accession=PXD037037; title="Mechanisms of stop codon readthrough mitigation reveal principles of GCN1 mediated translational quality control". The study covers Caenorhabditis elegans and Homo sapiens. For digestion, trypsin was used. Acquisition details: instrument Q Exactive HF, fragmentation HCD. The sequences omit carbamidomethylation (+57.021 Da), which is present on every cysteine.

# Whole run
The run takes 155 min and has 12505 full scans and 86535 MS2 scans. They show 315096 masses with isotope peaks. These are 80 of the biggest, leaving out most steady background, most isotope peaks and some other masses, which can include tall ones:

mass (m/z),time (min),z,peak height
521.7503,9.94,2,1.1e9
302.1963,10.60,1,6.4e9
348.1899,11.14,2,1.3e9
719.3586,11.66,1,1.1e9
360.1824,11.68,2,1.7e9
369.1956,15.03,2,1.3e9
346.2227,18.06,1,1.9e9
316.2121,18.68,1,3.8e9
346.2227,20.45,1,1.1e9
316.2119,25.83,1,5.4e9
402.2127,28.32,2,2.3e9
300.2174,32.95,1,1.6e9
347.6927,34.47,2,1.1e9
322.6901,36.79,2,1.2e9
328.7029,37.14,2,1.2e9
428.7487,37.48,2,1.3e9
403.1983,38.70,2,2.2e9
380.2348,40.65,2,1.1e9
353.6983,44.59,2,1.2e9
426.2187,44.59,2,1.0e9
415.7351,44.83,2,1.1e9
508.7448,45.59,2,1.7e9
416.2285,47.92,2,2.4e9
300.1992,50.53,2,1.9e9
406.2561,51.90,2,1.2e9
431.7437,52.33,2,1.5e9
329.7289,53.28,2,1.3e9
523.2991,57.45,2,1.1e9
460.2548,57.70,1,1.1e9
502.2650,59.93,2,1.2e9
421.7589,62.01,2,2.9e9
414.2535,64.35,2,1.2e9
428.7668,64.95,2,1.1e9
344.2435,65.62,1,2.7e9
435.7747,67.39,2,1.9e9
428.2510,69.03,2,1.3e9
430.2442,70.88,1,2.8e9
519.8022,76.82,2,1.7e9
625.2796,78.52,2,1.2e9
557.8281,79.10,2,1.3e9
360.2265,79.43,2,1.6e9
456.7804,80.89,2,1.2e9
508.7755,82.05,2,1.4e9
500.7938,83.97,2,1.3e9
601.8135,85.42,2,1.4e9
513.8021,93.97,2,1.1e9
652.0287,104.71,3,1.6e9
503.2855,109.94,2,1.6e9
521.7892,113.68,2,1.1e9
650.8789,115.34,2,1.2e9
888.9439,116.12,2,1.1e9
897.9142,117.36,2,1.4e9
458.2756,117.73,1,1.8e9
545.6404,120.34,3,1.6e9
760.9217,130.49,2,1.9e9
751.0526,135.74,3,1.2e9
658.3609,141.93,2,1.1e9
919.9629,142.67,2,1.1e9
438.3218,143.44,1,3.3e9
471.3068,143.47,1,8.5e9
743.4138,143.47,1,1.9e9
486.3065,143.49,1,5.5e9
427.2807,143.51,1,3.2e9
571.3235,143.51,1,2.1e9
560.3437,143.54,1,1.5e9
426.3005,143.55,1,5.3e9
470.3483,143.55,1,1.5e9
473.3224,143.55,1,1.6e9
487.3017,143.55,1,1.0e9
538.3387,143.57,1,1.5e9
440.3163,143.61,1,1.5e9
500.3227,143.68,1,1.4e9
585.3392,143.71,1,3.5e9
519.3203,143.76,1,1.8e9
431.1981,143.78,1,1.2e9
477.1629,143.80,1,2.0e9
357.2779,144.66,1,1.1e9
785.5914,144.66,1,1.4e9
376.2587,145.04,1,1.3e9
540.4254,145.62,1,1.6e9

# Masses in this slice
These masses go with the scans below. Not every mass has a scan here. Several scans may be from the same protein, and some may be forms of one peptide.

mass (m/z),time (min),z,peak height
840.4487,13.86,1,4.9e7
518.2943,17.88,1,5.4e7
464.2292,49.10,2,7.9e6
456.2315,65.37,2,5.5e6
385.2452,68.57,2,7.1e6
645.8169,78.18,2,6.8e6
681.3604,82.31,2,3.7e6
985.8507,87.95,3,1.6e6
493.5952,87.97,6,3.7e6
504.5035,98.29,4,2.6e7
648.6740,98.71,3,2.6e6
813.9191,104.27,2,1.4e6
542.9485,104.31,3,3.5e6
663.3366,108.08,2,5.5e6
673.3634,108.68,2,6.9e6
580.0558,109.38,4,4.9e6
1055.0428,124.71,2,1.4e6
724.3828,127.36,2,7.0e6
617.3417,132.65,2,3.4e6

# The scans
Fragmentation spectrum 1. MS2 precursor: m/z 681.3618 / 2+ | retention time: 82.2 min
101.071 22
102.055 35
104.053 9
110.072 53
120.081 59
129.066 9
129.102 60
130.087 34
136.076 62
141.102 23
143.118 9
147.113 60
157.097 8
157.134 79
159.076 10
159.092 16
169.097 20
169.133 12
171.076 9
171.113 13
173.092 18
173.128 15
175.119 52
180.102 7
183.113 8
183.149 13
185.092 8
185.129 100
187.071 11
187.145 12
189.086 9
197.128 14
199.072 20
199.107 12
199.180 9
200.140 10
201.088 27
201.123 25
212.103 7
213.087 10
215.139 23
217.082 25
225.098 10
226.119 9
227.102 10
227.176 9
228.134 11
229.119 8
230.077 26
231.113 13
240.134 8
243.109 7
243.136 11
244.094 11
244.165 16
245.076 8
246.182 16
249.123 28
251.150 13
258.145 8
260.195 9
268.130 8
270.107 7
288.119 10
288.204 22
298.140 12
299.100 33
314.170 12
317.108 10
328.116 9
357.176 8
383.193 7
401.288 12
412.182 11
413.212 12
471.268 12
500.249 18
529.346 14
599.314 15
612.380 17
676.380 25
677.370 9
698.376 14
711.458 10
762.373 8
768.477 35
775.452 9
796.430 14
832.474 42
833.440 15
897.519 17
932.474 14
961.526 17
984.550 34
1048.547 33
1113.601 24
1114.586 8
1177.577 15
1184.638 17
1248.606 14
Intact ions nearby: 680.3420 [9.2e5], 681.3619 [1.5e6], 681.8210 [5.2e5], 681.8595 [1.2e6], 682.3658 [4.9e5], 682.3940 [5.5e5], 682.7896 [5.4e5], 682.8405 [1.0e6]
Proposed sequence: IAESEGVM(+15.99)QIIR
Reliability: very strong, 99%
Protein: CRAL-TRIO domain-containing protein (ctg-2, Q22467)
Explained peaks: 175.119: y1, 288.204: y2, 401.288: y3, 529.346: y4, 676.380: y5, 775.452: y6, 832.474: y7, 1048.547: y9, 1177.577: y10, 185.129: b2, 314.170: b3, 612.380: y5-CH4SO, 711.458: y6-CH4SO, 768.477: y7-CH4SO, 897.519: y8-CH4SO, 984.550: y9-CH4SO, 383.193: b4-H2O, 157.134: a2, 270.107: internal AES-H2O, 288.119: internal AES, 101.071: immonium Q, 102.055: immonium E, 104.053: immonium M

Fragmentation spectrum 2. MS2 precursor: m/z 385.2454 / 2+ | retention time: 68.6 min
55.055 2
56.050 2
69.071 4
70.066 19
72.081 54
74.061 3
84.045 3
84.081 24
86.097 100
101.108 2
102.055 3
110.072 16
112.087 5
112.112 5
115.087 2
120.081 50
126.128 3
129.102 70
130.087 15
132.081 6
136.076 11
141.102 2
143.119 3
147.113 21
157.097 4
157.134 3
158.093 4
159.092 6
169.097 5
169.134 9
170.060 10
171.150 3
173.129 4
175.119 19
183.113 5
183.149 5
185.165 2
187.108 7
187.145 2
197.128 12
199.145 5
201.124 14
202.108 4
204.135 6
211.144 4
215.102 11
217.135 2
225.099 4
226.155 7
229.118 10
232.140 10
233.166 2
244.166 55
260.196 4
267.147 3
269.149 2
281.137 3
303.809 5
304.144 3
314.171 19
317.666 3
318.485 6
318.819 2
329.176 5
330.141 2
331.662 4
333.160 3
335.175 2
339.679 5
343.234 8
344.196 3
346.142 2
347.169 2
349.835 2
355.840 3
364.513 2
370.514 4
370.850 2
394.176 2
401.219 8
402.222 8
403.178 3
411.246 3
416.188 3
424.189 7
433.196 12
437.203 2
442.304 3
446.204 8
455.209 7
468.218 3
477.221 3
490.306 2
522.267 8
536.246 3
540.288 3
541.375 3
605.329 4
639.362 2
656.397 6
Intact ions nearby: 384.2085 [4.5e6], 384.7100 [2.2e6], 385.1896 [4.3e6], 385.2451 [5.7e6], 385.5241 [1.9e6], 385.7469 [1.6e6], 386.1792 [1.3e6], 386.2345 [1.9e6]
Proposed sequence: IDVVVPK
Reliability: very strong, 99%
Protein: CRAL-TRIO domain-containing protein (ctg-2, Q22467)
Explained peaks: 147.113: y1, 244.166: y2, 343.234: y3, 442.304: y4, 541.375: y5, 656.397: y6, 229.118: b2, 129.102: y1-H2O, 130.087: y1-NH3, 226.155: y2-H2O, 201.124: a2, 314.171: internal DVV, 70.066: immonium P, 72.081: immonium V, 84.081: immonium K-NH3, 86.097: immonium L/I, 101.108: immonium K

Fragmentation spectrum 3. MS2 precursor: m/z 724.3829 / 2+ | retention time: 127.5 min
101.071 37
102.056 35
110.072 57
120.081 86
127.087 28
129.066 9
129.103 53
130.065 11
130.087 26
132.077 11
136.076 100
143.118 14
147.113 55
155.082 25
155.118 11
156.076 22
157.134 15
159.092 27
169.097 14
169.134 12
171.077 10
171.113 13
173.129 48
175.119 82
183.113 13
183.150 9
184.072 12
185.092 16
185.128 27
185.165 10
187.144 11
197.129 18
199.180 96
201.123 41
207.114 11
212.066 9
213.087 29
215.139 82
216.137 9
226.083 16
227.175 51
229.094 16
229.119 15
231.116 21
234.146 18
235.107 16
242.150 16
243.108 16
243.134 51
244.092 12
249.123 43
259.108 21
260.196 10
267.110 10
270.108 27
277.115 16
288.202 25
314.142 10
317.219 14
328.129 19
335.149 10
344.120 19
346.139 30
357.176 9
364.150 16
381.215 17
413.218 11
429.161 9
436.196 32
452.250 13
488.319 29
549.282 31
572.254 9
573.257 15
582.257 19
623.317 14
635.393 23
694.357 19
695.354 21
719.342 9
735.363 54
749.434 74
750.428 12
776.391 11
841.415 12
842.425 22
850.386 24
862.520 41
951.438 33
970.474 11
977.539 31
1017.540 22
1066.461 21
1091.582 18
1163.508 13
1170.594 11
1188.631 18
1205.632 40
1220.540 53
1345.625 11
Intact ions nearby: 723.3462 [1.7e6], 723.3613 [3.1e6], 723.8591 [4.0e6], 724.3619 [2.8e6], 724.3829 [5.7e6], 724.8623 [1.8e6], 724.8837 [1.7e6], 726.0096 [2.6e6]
Proposed sequence: LENNDINFSILR
Reliability: very strong, 99%
Protein: CRAL-TRIO domain-containing protein (ctg-2, Q22467)
Explained peaks: 175.119: y1, 288.202: y2, 488.319: y4, 635.393: y5, 749.434: y6, 862.520: y7, 977.539: y8, 1091.582: y9, 1205.632: y10, 243.134: b2, 357.176: b3, 215.139: a2, 344.120: internal NND, 102.056: immonium E, 120.081: immonium F
Another precursor seems to contribute: ILGPDTDWLTCR, 2+, precursor 723.86. Ions: 227.175: b2, 335.149: y2, 436.196: y3, 549.282: y4, 735.363: y5, 850.386: y6, 951.438: y7, 1066.461: y8, 1163.508: y9, 1220.540: y10

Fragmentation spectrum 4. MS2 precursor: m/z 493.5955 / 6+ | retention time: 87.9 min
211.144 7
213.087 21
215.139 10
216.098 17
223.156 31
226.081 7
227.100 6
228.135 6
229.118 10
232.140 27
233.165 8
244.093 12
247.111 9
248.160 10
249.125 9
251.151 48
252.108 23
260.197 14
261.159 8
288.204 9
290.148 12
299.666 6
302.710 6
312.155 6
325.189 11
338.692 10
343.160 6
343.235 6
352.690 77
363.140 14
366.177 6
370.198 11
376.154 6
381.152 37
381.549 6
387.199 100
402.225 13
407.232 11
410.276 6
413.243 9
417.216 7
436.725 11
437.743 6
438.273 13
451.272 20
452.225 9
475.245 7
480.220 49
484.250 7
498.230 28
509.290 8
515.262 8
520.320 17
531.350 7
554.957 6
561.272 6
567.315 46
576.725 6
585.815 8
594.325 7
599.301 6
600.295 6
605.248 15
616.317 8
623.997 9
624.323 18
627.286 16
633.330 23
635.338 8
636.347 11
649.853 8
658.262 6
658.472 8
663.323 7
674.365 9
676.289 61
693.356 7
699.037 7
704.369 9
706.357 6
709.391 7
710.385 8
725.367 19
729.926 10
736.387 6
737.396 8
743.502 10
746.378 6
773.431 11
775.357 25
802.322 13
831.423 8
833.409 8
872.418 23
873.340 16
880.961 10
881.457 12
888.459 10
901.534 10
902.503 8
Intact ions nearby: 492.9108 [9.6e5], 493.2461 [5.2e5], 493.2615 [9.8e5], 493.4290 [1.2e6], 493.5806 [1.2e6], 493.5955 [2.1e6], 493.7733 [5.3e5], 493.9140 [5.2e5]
Proposed sequence: HLHIDKPDTLQPEHVHITASGLQPDR picked at isotope +2
Reliability: weak, 55%
Protein: BAAT/acyl-CoA thioester hydrolase protein (C31H5.6, B3WFZ3), if the peptide is right
Explained peaks: 290.148: y2, 387.199: y3, 515.262: y4, 251.151: b2, 616.317: b5, 585.815: b10^2, 649.853: b11^2, 831.423: b14^2, 880.961: b15^2, 633.330: b16^3, 498.230: y4-NH3, 249.125: y4-H2O^2, 370.198: b3-H2O, 223.156: a2, 216.098: internal ASG, 366.177: internal HID, 881.457: b15^2 M+1

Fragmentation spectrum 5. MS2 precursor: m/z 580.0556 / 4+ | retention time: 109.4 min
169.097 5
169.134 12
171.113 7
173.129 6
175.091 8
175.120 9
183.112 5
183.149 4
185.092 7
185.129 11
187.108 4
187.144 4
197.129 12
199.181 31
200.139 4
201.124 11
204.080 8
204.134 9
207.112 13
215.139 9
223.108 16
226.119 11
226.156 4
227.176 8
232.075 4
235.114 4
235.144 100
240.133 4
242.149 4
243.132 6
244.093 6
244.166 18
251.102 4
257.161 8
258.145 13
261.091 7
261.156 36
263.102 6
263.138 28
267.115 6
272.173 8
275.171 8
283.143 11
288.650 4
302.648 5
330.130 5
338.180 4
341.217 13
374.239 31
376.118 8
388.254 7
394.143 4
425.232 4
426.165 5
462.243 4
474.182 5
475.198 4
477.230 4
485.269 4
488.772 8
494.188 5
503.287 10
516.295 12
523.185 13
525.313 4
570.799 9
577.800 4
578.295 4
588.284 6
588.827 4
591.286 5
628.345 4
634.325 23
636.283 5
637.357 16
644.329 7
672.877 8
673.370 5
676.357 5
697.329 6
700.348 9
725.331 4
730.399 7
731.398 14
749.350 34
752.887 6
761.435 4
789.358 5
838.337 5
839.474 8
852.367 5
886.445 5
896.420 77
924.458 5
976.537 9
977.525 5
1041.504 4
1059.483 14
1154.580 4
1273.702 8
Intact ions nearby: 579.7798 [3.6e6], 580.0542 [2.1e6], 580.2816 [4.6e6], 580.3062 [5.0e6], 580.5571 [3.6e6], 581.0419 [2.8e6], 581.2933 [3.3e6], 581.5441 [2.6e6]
Proposed sequence: LIGSVDDLCAPSIHSNLHIQK
Reliability: very strong, 99%
Protein: BAAT/acyl-CoA thioester hydrolase protein (C31H5.6, B3WFZ3)
Explained peaks: 275.171: y2, 388.254: y3, 525.313: y4, 839.474: y7, 976.537: y8, 488.772: y8^2, 588.827: y10^2, 1273.702: y11, 637.357: y11^2, 425.232: y11^3, 672.877: y12^2, 752.887: y13^2, 578.295: y15^3, 924.458: y16^2, 227.176: b2, 700.348: b7, 257.161: y2-H2O, 258.145: y2-NH3, 628.345: y11-H2O^2, 199.181: a2

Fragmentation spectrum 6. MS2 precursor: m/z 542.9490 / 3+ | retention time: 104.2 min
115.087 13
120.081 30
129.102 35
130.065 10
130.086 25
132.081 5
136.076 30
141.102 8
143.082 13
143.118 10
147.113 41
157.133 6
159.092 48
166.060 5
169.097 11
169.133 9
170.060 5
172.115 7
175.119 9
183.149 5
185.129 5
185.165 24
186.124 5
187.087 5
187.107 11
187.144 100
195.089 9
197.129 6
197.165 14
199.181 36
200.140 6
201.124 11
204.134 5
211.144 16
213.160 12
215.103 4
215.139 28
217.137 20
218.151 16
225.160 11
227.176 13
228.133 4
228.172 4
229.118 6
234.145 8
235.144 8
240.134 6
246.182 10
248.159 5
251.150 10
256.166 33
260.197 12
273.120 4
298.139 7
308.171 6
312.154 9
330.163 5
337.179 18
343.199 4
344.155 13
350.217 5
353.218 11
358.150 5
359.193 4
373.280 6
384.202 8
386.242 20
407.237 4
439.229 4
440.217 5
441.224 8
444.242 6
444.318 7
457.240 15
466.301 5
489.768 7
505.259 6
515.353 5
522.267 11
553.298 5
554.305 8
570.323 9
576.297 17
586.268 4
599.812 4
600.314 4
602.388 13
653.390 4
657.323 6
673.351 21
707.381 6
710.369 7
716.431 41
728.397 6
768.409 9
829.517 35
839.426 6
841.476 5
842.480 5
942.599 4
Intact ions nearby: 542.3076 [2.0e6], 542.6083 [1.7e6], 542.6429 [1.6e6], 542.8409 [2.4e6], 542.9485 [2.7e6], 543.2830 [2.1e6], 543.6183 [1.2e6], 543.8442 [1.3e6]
Proposed sequence: FVHGLVDWPAEQTK
Reliability: very strong, 99%
Protein: PolyA-specific ribonuclease subunit panl-2 (panl-2, P53015)
Explained peaks: 147.113: y1, 248.159: y2, 505.259: y4, 576.297: y5, 673.351: y6, 337.179: y6^2, 384.202: b3, 441.224: b4, 554.305: b5, 768.409: b7, 129.102: y1-H2O, 130.086: y1-NH3, 359.193: y3-NH3, 298.139: internal PAE, 308.171: internal HGL, 407.237: internal VHGL, 120.081: immonium F, 159.092: immonium W
Another precursor seems to contribute: AAIINSAALLK, 2+, precursor 542.84. Ions: 143.082: b2, 256.166: b3, 260.197: y2, 373.280: y3, 444.318: y4, 515.353: y5, 570.323: b6, 602.388: y6, 716.431: y7, 829.517: y8, 942.599: y9

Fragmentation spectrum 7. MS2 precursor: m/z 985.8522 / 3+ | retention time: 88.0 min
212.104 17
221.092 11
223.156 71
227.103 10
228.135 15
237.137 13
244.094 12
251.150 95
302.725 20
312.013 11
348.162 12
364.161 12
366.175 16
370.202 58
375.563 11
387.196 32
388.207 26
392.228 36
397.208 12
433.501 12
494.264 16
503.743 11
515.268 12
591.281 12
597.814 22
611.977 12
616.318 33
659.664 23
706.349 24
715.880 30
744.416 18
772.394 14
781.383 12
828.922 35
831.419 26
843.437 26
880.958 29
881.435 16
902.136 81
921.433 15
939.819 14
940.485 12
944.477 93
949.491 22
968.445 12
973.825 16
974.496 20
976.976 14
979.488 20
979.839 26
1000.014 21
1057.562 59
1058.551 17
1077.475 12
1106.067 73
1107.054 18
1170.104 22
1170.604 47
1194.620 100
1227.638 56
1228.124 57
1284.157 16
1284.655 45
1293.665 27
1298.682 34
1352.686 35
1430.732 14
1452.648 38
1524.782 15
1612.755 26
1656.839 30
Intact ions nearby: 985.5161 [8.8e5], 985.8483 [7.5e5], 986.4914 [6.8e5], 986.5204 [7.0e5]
Proposed sequence: HLHIDKPDTLQPEHVHITASGLQPDR picked at isotope +1
Reliability: very strong, 99%
Protein: BAAT/acyl-CoA thioester hydrolase protein (C31H5.6, B3WFZ3)
Explained peaks: 387.196: y3, 772.394: y7, 843.437: y8, 944.477: y9, 1194.620: y11, 597.814: y11^2, 1293.665: y12, 1430.732: y13, 715.880: y13^2, 1656.839: y15, 828.922: y15^2, 1000.014: y18^2, 1106.067: y20^2, 1170.104: y21^2, 1227.638: y22^2, 1284.157: y23^2, 1352.686: y24^2, 939.819: y25^3, 251.150: b2, 388.207: b3, 616.318: b5, 744.416: b6, 1057.562: b9, 1170.604: b10, 1298.682: b11, 1524.782: b13, 831.419: b14^2, 880.958: b15^2, 949.491: b16^2, 1284.655: b23^2, 370.202: b3-H2O, 940.485: b16-H2O^2, 223.156: a2, 979.839: p-NH3^3, 227.103: internal PE, 364.161: internal PEH, 366.175: internal HID

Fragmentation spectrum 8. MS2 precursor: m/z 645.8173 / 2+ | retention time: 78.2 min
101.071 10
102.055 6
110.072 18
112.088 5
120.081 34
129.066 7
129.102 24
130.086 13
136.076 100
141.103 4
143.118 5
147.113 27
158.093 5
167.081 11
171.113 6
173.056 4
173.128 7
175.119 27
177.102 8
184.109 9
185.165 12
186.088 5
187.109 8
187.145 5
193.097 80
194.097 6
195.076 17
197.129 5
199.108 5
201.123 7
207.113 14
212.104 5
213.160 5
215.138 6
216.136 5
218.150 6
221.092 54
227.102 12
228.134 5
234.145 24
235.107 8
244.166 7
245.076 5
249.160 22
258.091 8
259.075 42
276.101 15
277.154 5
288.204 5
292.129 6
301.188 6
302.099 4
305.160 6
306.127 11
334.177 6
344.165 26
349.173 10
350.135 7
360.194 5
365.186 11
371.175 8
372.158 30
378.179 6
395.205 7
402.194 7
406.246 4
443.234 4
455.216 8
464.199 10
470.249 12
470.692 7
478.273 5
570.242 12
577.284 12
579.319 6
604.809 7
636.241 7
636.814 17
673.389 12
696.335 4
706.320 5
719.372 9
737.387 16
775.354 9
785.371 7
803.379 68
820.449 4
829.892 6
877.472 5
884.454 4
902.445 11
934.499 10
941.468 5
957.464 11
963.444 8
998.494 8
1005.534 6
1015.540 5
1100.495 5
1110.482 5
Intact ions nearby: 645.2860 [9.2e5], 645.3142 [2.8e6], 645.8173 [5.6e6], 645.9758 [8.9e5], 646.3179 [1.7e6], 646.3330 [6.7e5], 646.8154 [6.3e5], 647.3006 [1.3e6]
Proposed sequence: QM(+15.99)IVPELDDSK
Reliability: very strong, 99%
Protein: BAAT/acyl-CoA thioester hydrolase protein (C31H5.6, B3WFZ3)
Explained peaks: 147.113: y1, 234.145: y2, 349.173: y3, 464.199: y4, 577.284: y5, 706.320: y6, 803.379: y7, 402.194: y7^2, 902.445: y8, 1015.540: y9, 276.101: b2, 129.102: y1-H2O, 130.086: y1-NH3, 216.136: y2-H2O, 785.371: y7-H2O, 212.104: b2-CH4SO, 258.091: b2-H2O, 259.075: b2-NH3, 371.175: b3-H2O, 372.158: b3-NH3, 470.249: b4-H2O, 696.335: b6-H2O, 101.071: a1, 636.814: p-H2O^2, 360.194: internal M(+15.99)IV, 455.216: internal PELD, 570.242: internal PELDD, 102.055: immonium E

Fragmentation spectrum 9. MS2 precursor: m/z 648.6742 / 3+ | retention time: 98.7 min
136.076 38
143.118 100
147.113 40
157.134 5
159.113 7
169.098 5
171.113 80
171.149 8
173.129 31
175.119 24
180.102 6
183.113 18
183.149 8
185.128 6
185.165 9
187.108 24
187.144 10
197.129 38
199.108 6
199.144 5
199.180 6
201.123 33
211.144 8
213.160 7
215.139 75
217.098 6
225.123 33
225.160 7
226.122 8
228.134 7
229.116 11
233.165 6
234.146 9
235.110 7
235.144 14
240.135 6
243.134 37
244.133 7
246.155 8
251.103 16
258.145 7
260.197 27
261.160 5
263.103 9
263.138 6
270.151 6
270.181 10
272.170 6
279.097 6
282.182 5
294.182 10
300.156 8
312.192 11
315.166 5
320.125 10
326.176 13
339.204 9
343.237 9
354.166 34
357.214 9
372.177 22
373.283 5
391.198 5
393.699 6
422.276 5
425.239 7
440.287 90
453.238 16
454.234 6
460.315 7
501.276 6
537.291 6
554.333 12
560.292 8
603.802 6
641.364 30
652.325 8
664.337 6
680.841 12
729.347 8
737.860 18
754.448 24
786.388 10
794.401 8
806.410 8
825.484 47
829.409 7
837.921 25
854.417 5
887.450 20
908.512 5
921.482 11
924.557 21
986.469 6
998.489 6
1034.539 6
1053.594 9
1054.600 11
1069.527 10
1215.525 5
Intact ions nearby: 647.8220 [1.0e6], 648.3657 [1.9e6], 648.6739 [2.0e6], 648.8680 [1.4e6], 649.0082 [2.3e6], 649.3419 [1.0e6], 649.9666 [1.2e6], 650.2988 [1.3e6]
Proposed sequence: AVVSINGPHAQCSYSLLK
Reliability: very strong, 99%
Protein: BAAT/acyl-CoA thioester hydrolase protein (C31H5.6, B3WFZ3)
Explained peaks: 147.113: y1, 260.197: y2, 373.283: y3, 187.144: y3^2, 460.315: y4, 312.192: y5^2, 998.489: y8, 1069.527: y9, 603.802: y10^2, 652.325: y11^2, 680.841: y12^2, 737.860: y13^2, 794.401: y14^2, 837.921: y15^2, 887.450: y16^2, 171.113: b2, 270.181: b3, 357.214: b4, 641.364: b7, 729.347: y13-NH3^2, 829.409: y15-NH3^2, 339.204: b4-H2O, 143.118: a2, 315.166: internal SIN, 136.076: immonium Y

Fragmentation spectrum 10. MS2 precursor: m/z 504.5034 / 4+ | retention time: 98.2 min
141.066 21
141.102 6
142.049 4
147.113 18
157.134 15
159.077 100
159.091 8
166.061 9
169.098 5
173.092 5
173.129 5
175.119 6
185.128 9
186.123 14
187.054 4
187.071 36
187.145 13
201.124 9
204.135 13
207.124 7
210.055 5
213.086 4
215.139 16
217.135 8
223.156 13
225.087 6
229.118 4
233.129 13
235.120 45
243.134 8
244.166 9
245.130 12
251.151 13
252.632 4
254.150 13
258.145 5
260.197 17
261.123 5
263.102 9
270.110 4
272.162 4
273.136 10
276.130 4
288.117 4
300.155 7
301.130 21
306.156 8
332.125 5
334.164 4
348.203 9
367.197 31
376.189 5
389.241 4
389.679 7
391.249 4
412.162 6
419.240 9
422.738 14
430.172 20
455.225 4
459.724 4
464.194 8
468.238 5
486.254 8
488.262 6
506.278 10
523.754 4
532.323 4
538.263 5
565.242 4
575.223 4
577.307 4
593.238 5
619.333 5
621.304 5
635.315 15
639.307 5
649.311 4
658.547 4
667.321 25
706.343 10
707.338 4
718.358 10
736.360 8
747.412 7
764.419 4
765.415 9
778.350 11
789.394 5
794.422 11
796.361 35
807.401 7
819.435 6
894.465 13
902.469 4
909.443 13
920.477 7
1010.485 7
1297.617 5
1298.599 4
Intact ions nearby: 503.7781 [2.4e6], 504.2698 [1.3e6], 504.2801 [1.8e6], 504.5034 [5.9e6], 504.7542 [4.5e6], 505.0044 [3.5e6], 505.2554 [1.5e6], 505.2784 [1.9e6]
Proposed sequence: unassigned

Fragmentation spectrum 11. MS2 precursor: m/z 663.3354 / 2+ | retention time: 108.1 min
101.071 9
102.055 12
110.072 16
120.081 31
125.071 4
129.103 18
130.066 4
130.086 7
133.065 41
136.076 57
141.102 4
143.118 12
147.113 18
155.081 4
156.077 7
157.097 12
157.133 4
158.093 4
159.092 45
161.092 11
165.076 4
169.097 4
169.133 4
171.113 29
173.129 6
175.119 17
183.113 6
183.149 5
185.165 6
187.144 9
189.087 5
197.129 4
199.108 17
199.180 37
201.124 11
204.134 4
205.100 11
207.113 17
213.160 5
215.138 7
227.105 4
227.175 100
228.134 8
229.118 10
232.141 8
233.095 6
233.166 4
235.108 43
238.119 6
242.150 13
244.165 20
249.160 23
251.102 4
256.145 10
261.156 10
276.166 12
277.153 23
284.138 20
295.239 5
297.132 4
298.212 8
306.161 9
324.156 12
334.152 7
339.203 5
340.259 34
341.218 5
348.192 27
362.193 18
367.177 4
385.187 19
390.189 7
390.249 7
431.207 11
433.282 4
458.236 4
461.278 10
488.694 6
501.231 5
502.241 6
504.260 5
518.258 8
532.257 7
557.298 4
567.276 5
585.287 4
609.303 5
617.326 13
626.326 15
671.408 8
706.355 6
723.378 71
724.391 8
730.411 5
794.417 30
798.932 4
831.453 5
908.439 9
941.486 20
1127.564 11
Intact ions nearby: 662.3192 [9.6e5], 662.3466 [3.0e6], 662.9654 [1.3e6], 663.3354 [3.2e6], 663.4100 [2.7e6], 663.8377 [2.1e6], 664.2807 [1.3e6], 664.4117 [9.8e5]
Proposed sequence: TPWFAPPAPEGR
Reliability: very strong, 99%
Protein: DZF domain-containing protein (zfr-1, E9RKC7)
Explained peaks: 175.119: y1, 232.141: y2, 458.236: y4, 626.326: y6, 723.378: y7, 362.193: y7^2, 794.417: y8, 941.486: y9, 1127.564: y10, 199.108: b2, 385.187: b3, 532.257: b4, 158.093: y1-NH3, 609.303: y6-NH3, 706.355: y7-NH3, 367.177: b3-H2O, 585.287: b5-H2O, 171.113: a2, 504.260: a4, 431.207: internal PWF, 102.055: immonium E, 120.081: immonium F, 159.092: immonium W

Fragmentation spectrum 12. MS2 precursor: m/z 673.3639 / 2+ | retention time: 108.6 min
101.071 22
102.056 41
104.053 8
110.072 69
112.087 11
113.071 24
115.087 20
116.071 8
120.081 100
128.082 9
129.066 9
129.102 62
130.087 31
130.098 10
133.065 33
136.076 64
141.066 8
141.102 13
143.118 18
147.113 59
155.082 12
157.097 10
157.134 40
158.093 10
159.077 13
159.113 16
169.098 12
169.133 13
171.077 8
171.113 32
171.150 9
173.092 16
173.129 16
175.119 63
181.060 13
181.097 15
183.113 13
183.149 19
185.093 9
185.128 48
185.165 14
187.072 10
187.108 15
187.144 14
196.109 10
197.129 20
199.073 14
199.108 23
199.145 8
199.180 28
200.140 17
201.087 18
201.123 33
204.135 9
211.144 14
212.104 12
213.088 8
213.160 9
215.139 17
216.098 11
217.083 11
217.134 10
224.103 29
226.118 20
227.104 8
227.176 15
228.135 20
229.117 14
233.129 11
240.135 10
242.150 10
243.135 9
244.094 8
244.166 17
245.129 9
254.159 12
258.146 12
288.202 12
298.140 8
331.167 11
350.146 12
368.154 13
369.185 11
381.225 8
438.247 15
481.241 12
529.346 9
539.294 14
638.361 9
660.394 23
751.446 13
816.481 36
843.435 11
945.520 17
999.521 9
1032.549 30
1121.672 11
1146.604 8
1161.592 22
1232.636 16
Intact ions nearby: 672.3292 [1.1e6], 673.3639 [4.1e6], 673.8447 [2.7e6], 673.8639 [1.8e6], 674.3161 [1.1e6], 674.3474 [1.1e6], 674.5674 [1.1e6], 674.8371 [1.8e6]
Compared with scan 1, this peptide measures about 16.00 Da lighter. The peaks in common include that scan's b2, y1, y2 and y4. Shifted by that mass: scan 1's y5 to 660.394, y7 to 816.481, y9 to 1032.549, y10 to 1161.592.
Proposed sequence: IAESEGVMQIIR
Reliability: very strong, 99%
Protein: CRAL-TRIO domain-containing protein (ctg-2, Q22467)
Explained peaks: 175.119: y1, 288.202: y2, 529.346: y4, 660.394: y5, 816.481: y7, 945.520: y8, 1032.549: y9, 1161.592: y10, 1232.636: y11, 185.128: b2, 158.093: y1-NH3, 157.134: a2, 101.071: immonium Q, 102.056: immonium E, 104.053: immonium M, 112.087: immonium R-NH3

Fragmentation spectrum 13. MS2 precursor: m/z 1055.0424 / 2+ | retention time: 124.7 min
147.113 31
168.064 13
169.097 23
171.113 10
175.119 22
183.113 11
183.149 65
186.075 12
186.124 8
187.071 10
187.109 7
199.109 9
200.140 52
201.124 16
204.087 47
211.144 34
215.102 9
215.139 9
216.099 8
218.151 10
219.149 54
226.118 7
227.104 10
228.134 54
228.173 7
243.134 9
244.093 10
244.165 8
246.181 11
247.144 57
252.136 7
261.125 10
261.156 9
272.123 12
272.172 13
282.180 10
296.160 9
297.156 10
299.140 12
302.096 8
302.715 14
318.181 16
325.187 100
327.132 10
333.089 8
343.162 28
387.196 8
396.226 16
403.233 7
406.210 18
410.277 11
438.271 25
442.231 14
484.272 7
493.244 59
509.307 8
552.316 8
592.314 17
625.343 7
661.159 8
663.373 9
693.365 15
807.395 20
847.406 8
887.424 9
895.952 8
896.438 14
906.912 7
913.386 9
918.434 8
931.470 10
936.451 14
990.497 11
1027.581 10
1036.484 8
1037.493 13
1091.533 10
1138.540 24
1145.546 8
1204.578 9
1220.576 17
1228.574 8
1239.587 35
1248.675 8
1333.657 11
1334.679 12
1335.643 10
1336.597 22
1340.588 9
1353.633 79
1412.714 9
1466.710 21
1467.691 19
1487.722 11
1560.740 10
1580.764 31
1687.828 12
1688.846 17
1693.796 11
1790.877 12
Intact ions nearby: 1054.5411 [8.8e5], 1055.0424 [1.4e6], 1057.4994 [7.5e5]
Proposed sequence: FVAPININTTTENTVSCVK picked at isotope +1
Reliability: very strong, 99%
Protein: PolyA-specific ribonuclease subunit panl-2 (panl-2, P53015)
Explained peaks: 147.113: y1, 246.181: y2, 406.210: y3, 493.244: y4, 592.314: y5, 693.365: y6, 807.395: y7, 936.451: y8, 1037.493: y9, 1138.540: y10, 1239.587: y11, 1353.633: y12, 1466.710: y13, 1580.764: y14, 1790.877: y16, 895.952: y16^2, 931.470: y17^2, 247.144: b2, 318.181: b3, 228.173: y2-H2O, 918.434: y8-H2O, 1336.597: y12-NH3, 625.343: b6-NH3, 219.149: a2, 282.180: internal API, 325.187: internal PIN, 396.226: internal APIN, 438.271: internal PINI, 552.316: internal PININ

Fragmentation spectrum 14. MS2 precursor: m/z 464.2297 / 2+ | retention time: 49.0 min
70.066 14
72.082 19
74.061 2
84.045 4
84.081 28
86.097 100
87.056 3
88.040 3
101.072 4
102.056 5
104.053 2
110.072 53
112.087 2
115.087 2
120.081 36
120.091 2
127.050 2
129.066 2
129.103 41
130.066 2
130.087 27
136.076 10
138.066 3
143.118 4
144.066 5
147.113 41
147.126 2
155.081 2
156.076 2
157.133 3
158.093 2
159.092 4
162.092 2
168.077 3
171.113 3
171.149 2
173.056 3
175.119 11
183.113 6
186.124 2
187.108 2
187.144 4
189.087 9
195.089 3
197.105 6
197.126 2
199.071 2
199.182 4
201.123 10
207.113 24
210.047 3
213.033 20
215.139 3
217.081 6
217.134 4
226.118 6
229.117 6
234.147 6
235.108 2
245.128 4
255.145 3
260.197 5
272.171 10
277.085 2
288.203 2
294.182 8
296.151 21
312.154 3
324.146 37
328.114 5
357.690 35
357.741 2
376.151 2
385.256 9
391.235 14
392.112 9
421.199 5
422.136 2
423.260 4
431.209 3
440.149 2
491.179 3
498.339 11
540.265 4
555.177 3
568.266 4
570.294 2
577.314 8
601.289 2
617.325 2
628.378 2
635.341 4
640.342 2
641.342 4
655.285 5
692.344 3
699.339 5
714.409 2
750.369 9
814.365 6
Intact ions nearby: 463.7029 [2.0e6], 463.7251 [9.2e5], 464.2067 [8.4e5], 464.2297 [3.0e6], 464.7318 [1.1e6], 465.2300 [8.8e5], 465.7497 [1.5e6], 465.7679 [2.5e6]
Proposed sequence: LDEM(+15.99)YIK
Reliability: very strong, 99%
Protein: BAAT/acyl-CoA thioester hydrolase protein (C31H5.6, B3WFZ3)
Explained peaks: 147.113: y1, 260.197: y2, 423.260: y3, 570.294: y4, 699.339: y5, 814.365: y6, 229.117: b2, 129.103: y1-H2O, 130.087: y1-NH3, 635.341: y5-CH4SO, 750.369: y6-CH4SO, 201.123: a2, 392.112: internal DEM(+15.99), 422.136: internal EM(+15.99)Y-H2O, 440.149: internal EM(+15.99)Y, 555.177: internal DEM(+15.99)Y, 84.045: immonium E-H2O, 84.081: immonium K-NH3, 86.097: immonium L/I, 88.040: immonium D, 102.056: immonium E, 104.053: immonium M, 136.076: immonium Y

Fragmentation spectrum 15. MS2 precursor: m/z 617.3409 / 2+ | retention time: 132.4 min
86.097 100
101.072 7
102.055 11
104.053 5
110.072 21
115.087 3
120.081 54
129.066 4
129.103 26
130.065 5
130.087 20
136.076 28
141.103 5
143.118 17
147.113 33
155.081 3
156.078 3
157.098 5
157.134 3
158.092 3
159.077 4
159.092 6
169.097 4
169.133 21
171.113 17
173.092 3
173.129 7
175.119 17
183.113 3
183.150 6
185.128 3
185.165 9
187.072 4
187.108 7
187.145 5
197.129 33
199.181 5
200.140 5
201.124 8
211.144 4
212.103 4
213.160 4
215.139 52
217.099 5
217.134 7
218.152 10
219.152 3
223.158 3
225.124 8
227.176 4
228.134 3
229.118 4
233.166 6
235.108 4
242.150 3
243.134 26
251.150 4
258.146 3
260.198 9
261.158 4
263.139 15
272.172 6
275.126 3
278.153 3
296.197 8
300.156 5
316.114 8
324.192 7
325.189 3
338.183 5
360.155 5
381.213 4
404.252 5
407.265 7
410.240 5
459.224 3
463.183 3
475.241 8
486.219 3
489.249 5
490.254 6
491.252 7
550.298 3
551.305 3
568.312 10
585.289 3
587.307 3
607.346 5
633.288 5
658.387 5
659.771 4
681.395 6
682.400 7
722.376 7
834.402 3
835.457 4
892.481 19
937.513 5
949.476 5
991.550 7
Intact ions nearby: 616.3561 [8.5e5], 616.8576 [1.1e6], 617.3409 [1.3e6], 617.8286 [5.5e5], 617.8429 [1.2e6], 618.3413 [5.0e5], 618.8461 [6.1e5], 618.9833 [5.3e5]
Proposed sequence: ELVGLDAEFIK
Reliability: very strong, 99%
Protein: PolyA-specific ribonuclease subunit panl-2 (panl-2, P53015)
Explained peaks: 147.113: y1, 260.198: y2, 407.265: y3, 607.346: y5, 722.376: y6, 835.457: y7, 892.481: y8, 991.550: y9, 243.134: b2, 129.103: y1-H2O, 130.087: y1-NH3, 225.124: b2-H2O, 324.192: b3-H2O, 381.213: b4-H2O, 102.055: a1, 215.139: a2, 143.118: internal GL-CO, 157.098: internal VG, 159.077: internal DA-CO, 171.113: internal GL, 185.165: internal LV-CO, 187.072: internal DA, 201.124: internal LD-CO, 213.160: internal LV, 229.118: internal LD, 233.166: internal FI-CO, 261.158: internal FI, 300.156: internal LDA, 316.114: internal DAE, 463.183: internal DAEF, 86.097: immonium L/I, 120.081: immonium F

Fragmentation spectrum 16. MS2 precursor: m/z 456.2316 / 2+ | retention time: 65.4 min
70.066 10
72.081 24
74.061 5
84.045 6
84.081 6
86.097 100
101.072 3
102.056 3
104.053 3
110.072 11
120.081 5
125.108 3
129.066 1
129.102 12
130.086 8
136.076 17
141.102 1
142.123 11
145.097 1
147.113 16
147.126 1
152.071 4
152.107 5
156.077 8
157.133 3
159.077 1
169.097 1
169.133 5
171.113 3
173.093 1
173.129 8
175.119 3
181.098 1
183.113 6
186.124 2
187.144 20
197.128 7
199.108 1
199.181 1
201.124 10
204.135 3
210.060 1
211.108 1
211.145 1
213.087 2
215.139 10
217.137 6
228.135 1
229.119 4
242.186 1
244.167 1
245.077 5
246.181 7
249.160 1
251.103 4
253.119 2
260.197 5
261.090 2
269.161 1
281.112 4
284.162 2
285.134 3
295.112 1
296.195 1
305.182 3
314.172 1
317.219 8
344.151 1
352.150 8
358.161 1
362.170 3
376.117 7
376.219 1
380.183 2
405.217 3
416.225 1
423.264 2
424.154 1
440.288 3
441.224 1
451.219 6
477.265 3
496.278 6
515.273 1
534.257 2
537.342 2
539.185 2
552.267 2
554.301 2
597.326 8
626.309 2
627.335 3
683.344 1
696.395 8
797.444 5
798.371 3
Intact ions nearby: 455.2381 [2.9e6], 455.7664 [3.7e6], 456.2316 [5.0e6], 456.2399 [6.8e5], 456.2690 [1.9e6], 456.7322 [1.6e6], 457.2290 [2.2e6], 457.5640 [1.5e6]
Against scan 14, this peptide measures about 16.00 Da lighter. Recurring here: that scan's b2, y1, y2 and y3. Moved by the same mass: that scan's y4 to 554.301, y5 to 683.344, y6 to 798.371.
Proposed sequence: LDEMYIK
Reliability: very strong, 99%
Protein: BAAT/acyl-CoA thioester hydrolase protein (C31H5.6, B3WFZ3)
Explained peaks: 147.113: y1, 260.197: y2, 423.264: y3, 554.301: y4, 683.344: y5, 798.371: y6, 229.119: b2, 358.161: b3, 129.102: y1-H2O, 130.086: y1-NH3, 242.186: y2-H2O, 211.108: b2-H2O, 201.124: a2, 376.117: internal DEM, 424.154: internal EMY, 84.045: immonium E-H2O, 84.081: immonium K-NH3, 86.097: immonium L/I, 102.056: immonium E, 104.053: immonium M, 136.076: immonium Y

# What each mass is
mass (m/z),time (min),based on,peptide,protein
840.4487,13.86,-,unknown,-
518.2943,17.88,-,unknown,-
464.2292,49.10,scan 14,LDEM(+15.99)YIK,C31H5.6
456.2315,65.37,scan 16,LDEMYIK,C31H5.6
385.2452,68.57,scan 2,IDVVVPK,ctg-2
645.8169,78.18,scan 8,QM(+15.99)IVPELDDSK,C31H5.6
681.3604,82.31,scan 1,IAESEGVM(+15.99)QIIR,ctg-2
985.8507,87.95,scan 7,HLHIDKPDTLQPEHVHITASGLQPDR picked at isotope +1,C31H5.6
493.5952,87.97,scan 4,HLHIDKPDTLQPEHVHITASGLQPDR picked at isotope +2 (uncertain),"C31H5.6, if the peptide is right"
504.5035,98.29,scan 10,unknown,-
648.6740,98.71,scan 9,AVVSINGPHAQCSYSLLK,C31H5.6
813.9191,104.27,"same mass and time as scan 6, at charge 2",FVHGLVDWPAEQTK,panl-2
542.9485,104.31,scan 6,FVHGLVDWPAEQTK,panl-2
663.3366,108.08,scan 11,TPWFAPPAPEGR,zfr-1
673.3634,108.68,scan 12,IAESEGVMQIIR,ctg-2
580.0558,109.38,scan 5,LIGSVDDLCAPSIHSNLHIQK,C31H5.6
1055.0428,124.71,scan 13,FVAPININTTTENTVSCVK picked at isotope +1,panl-2
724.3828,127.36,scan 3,LENNDINFSILR,ctg-2
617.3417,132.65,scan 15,ELVGLDAEFIK,panl-2

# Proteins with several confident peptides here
- Scans 1, 2, 3 and 12: 3 peptides of CRAL-TRIO domain-containing protein (ctg-2, Q22467). These scans cover residues 62-68, 147-158 and 330-341 of its 408 residues.
- Scans 5, 7, 8, 9, 14 and 16: 5 peptides of BAAT/acyl-CoA thioester hydrolase protein (C31H5.6, B3WFZ3). These scans cover residues 3-28, 115-121, 244-261, 266-276 and 316-336 of its 432 residues. Scan 4 may belong here too.
- Scans 6, 13 and 15: 3 peptides of PolyA-specific ribonuclease subunit panl-2 (panl-2, P53015). These scans cover residues 14-32, 736-749 and 907-917 of its 1131 residues.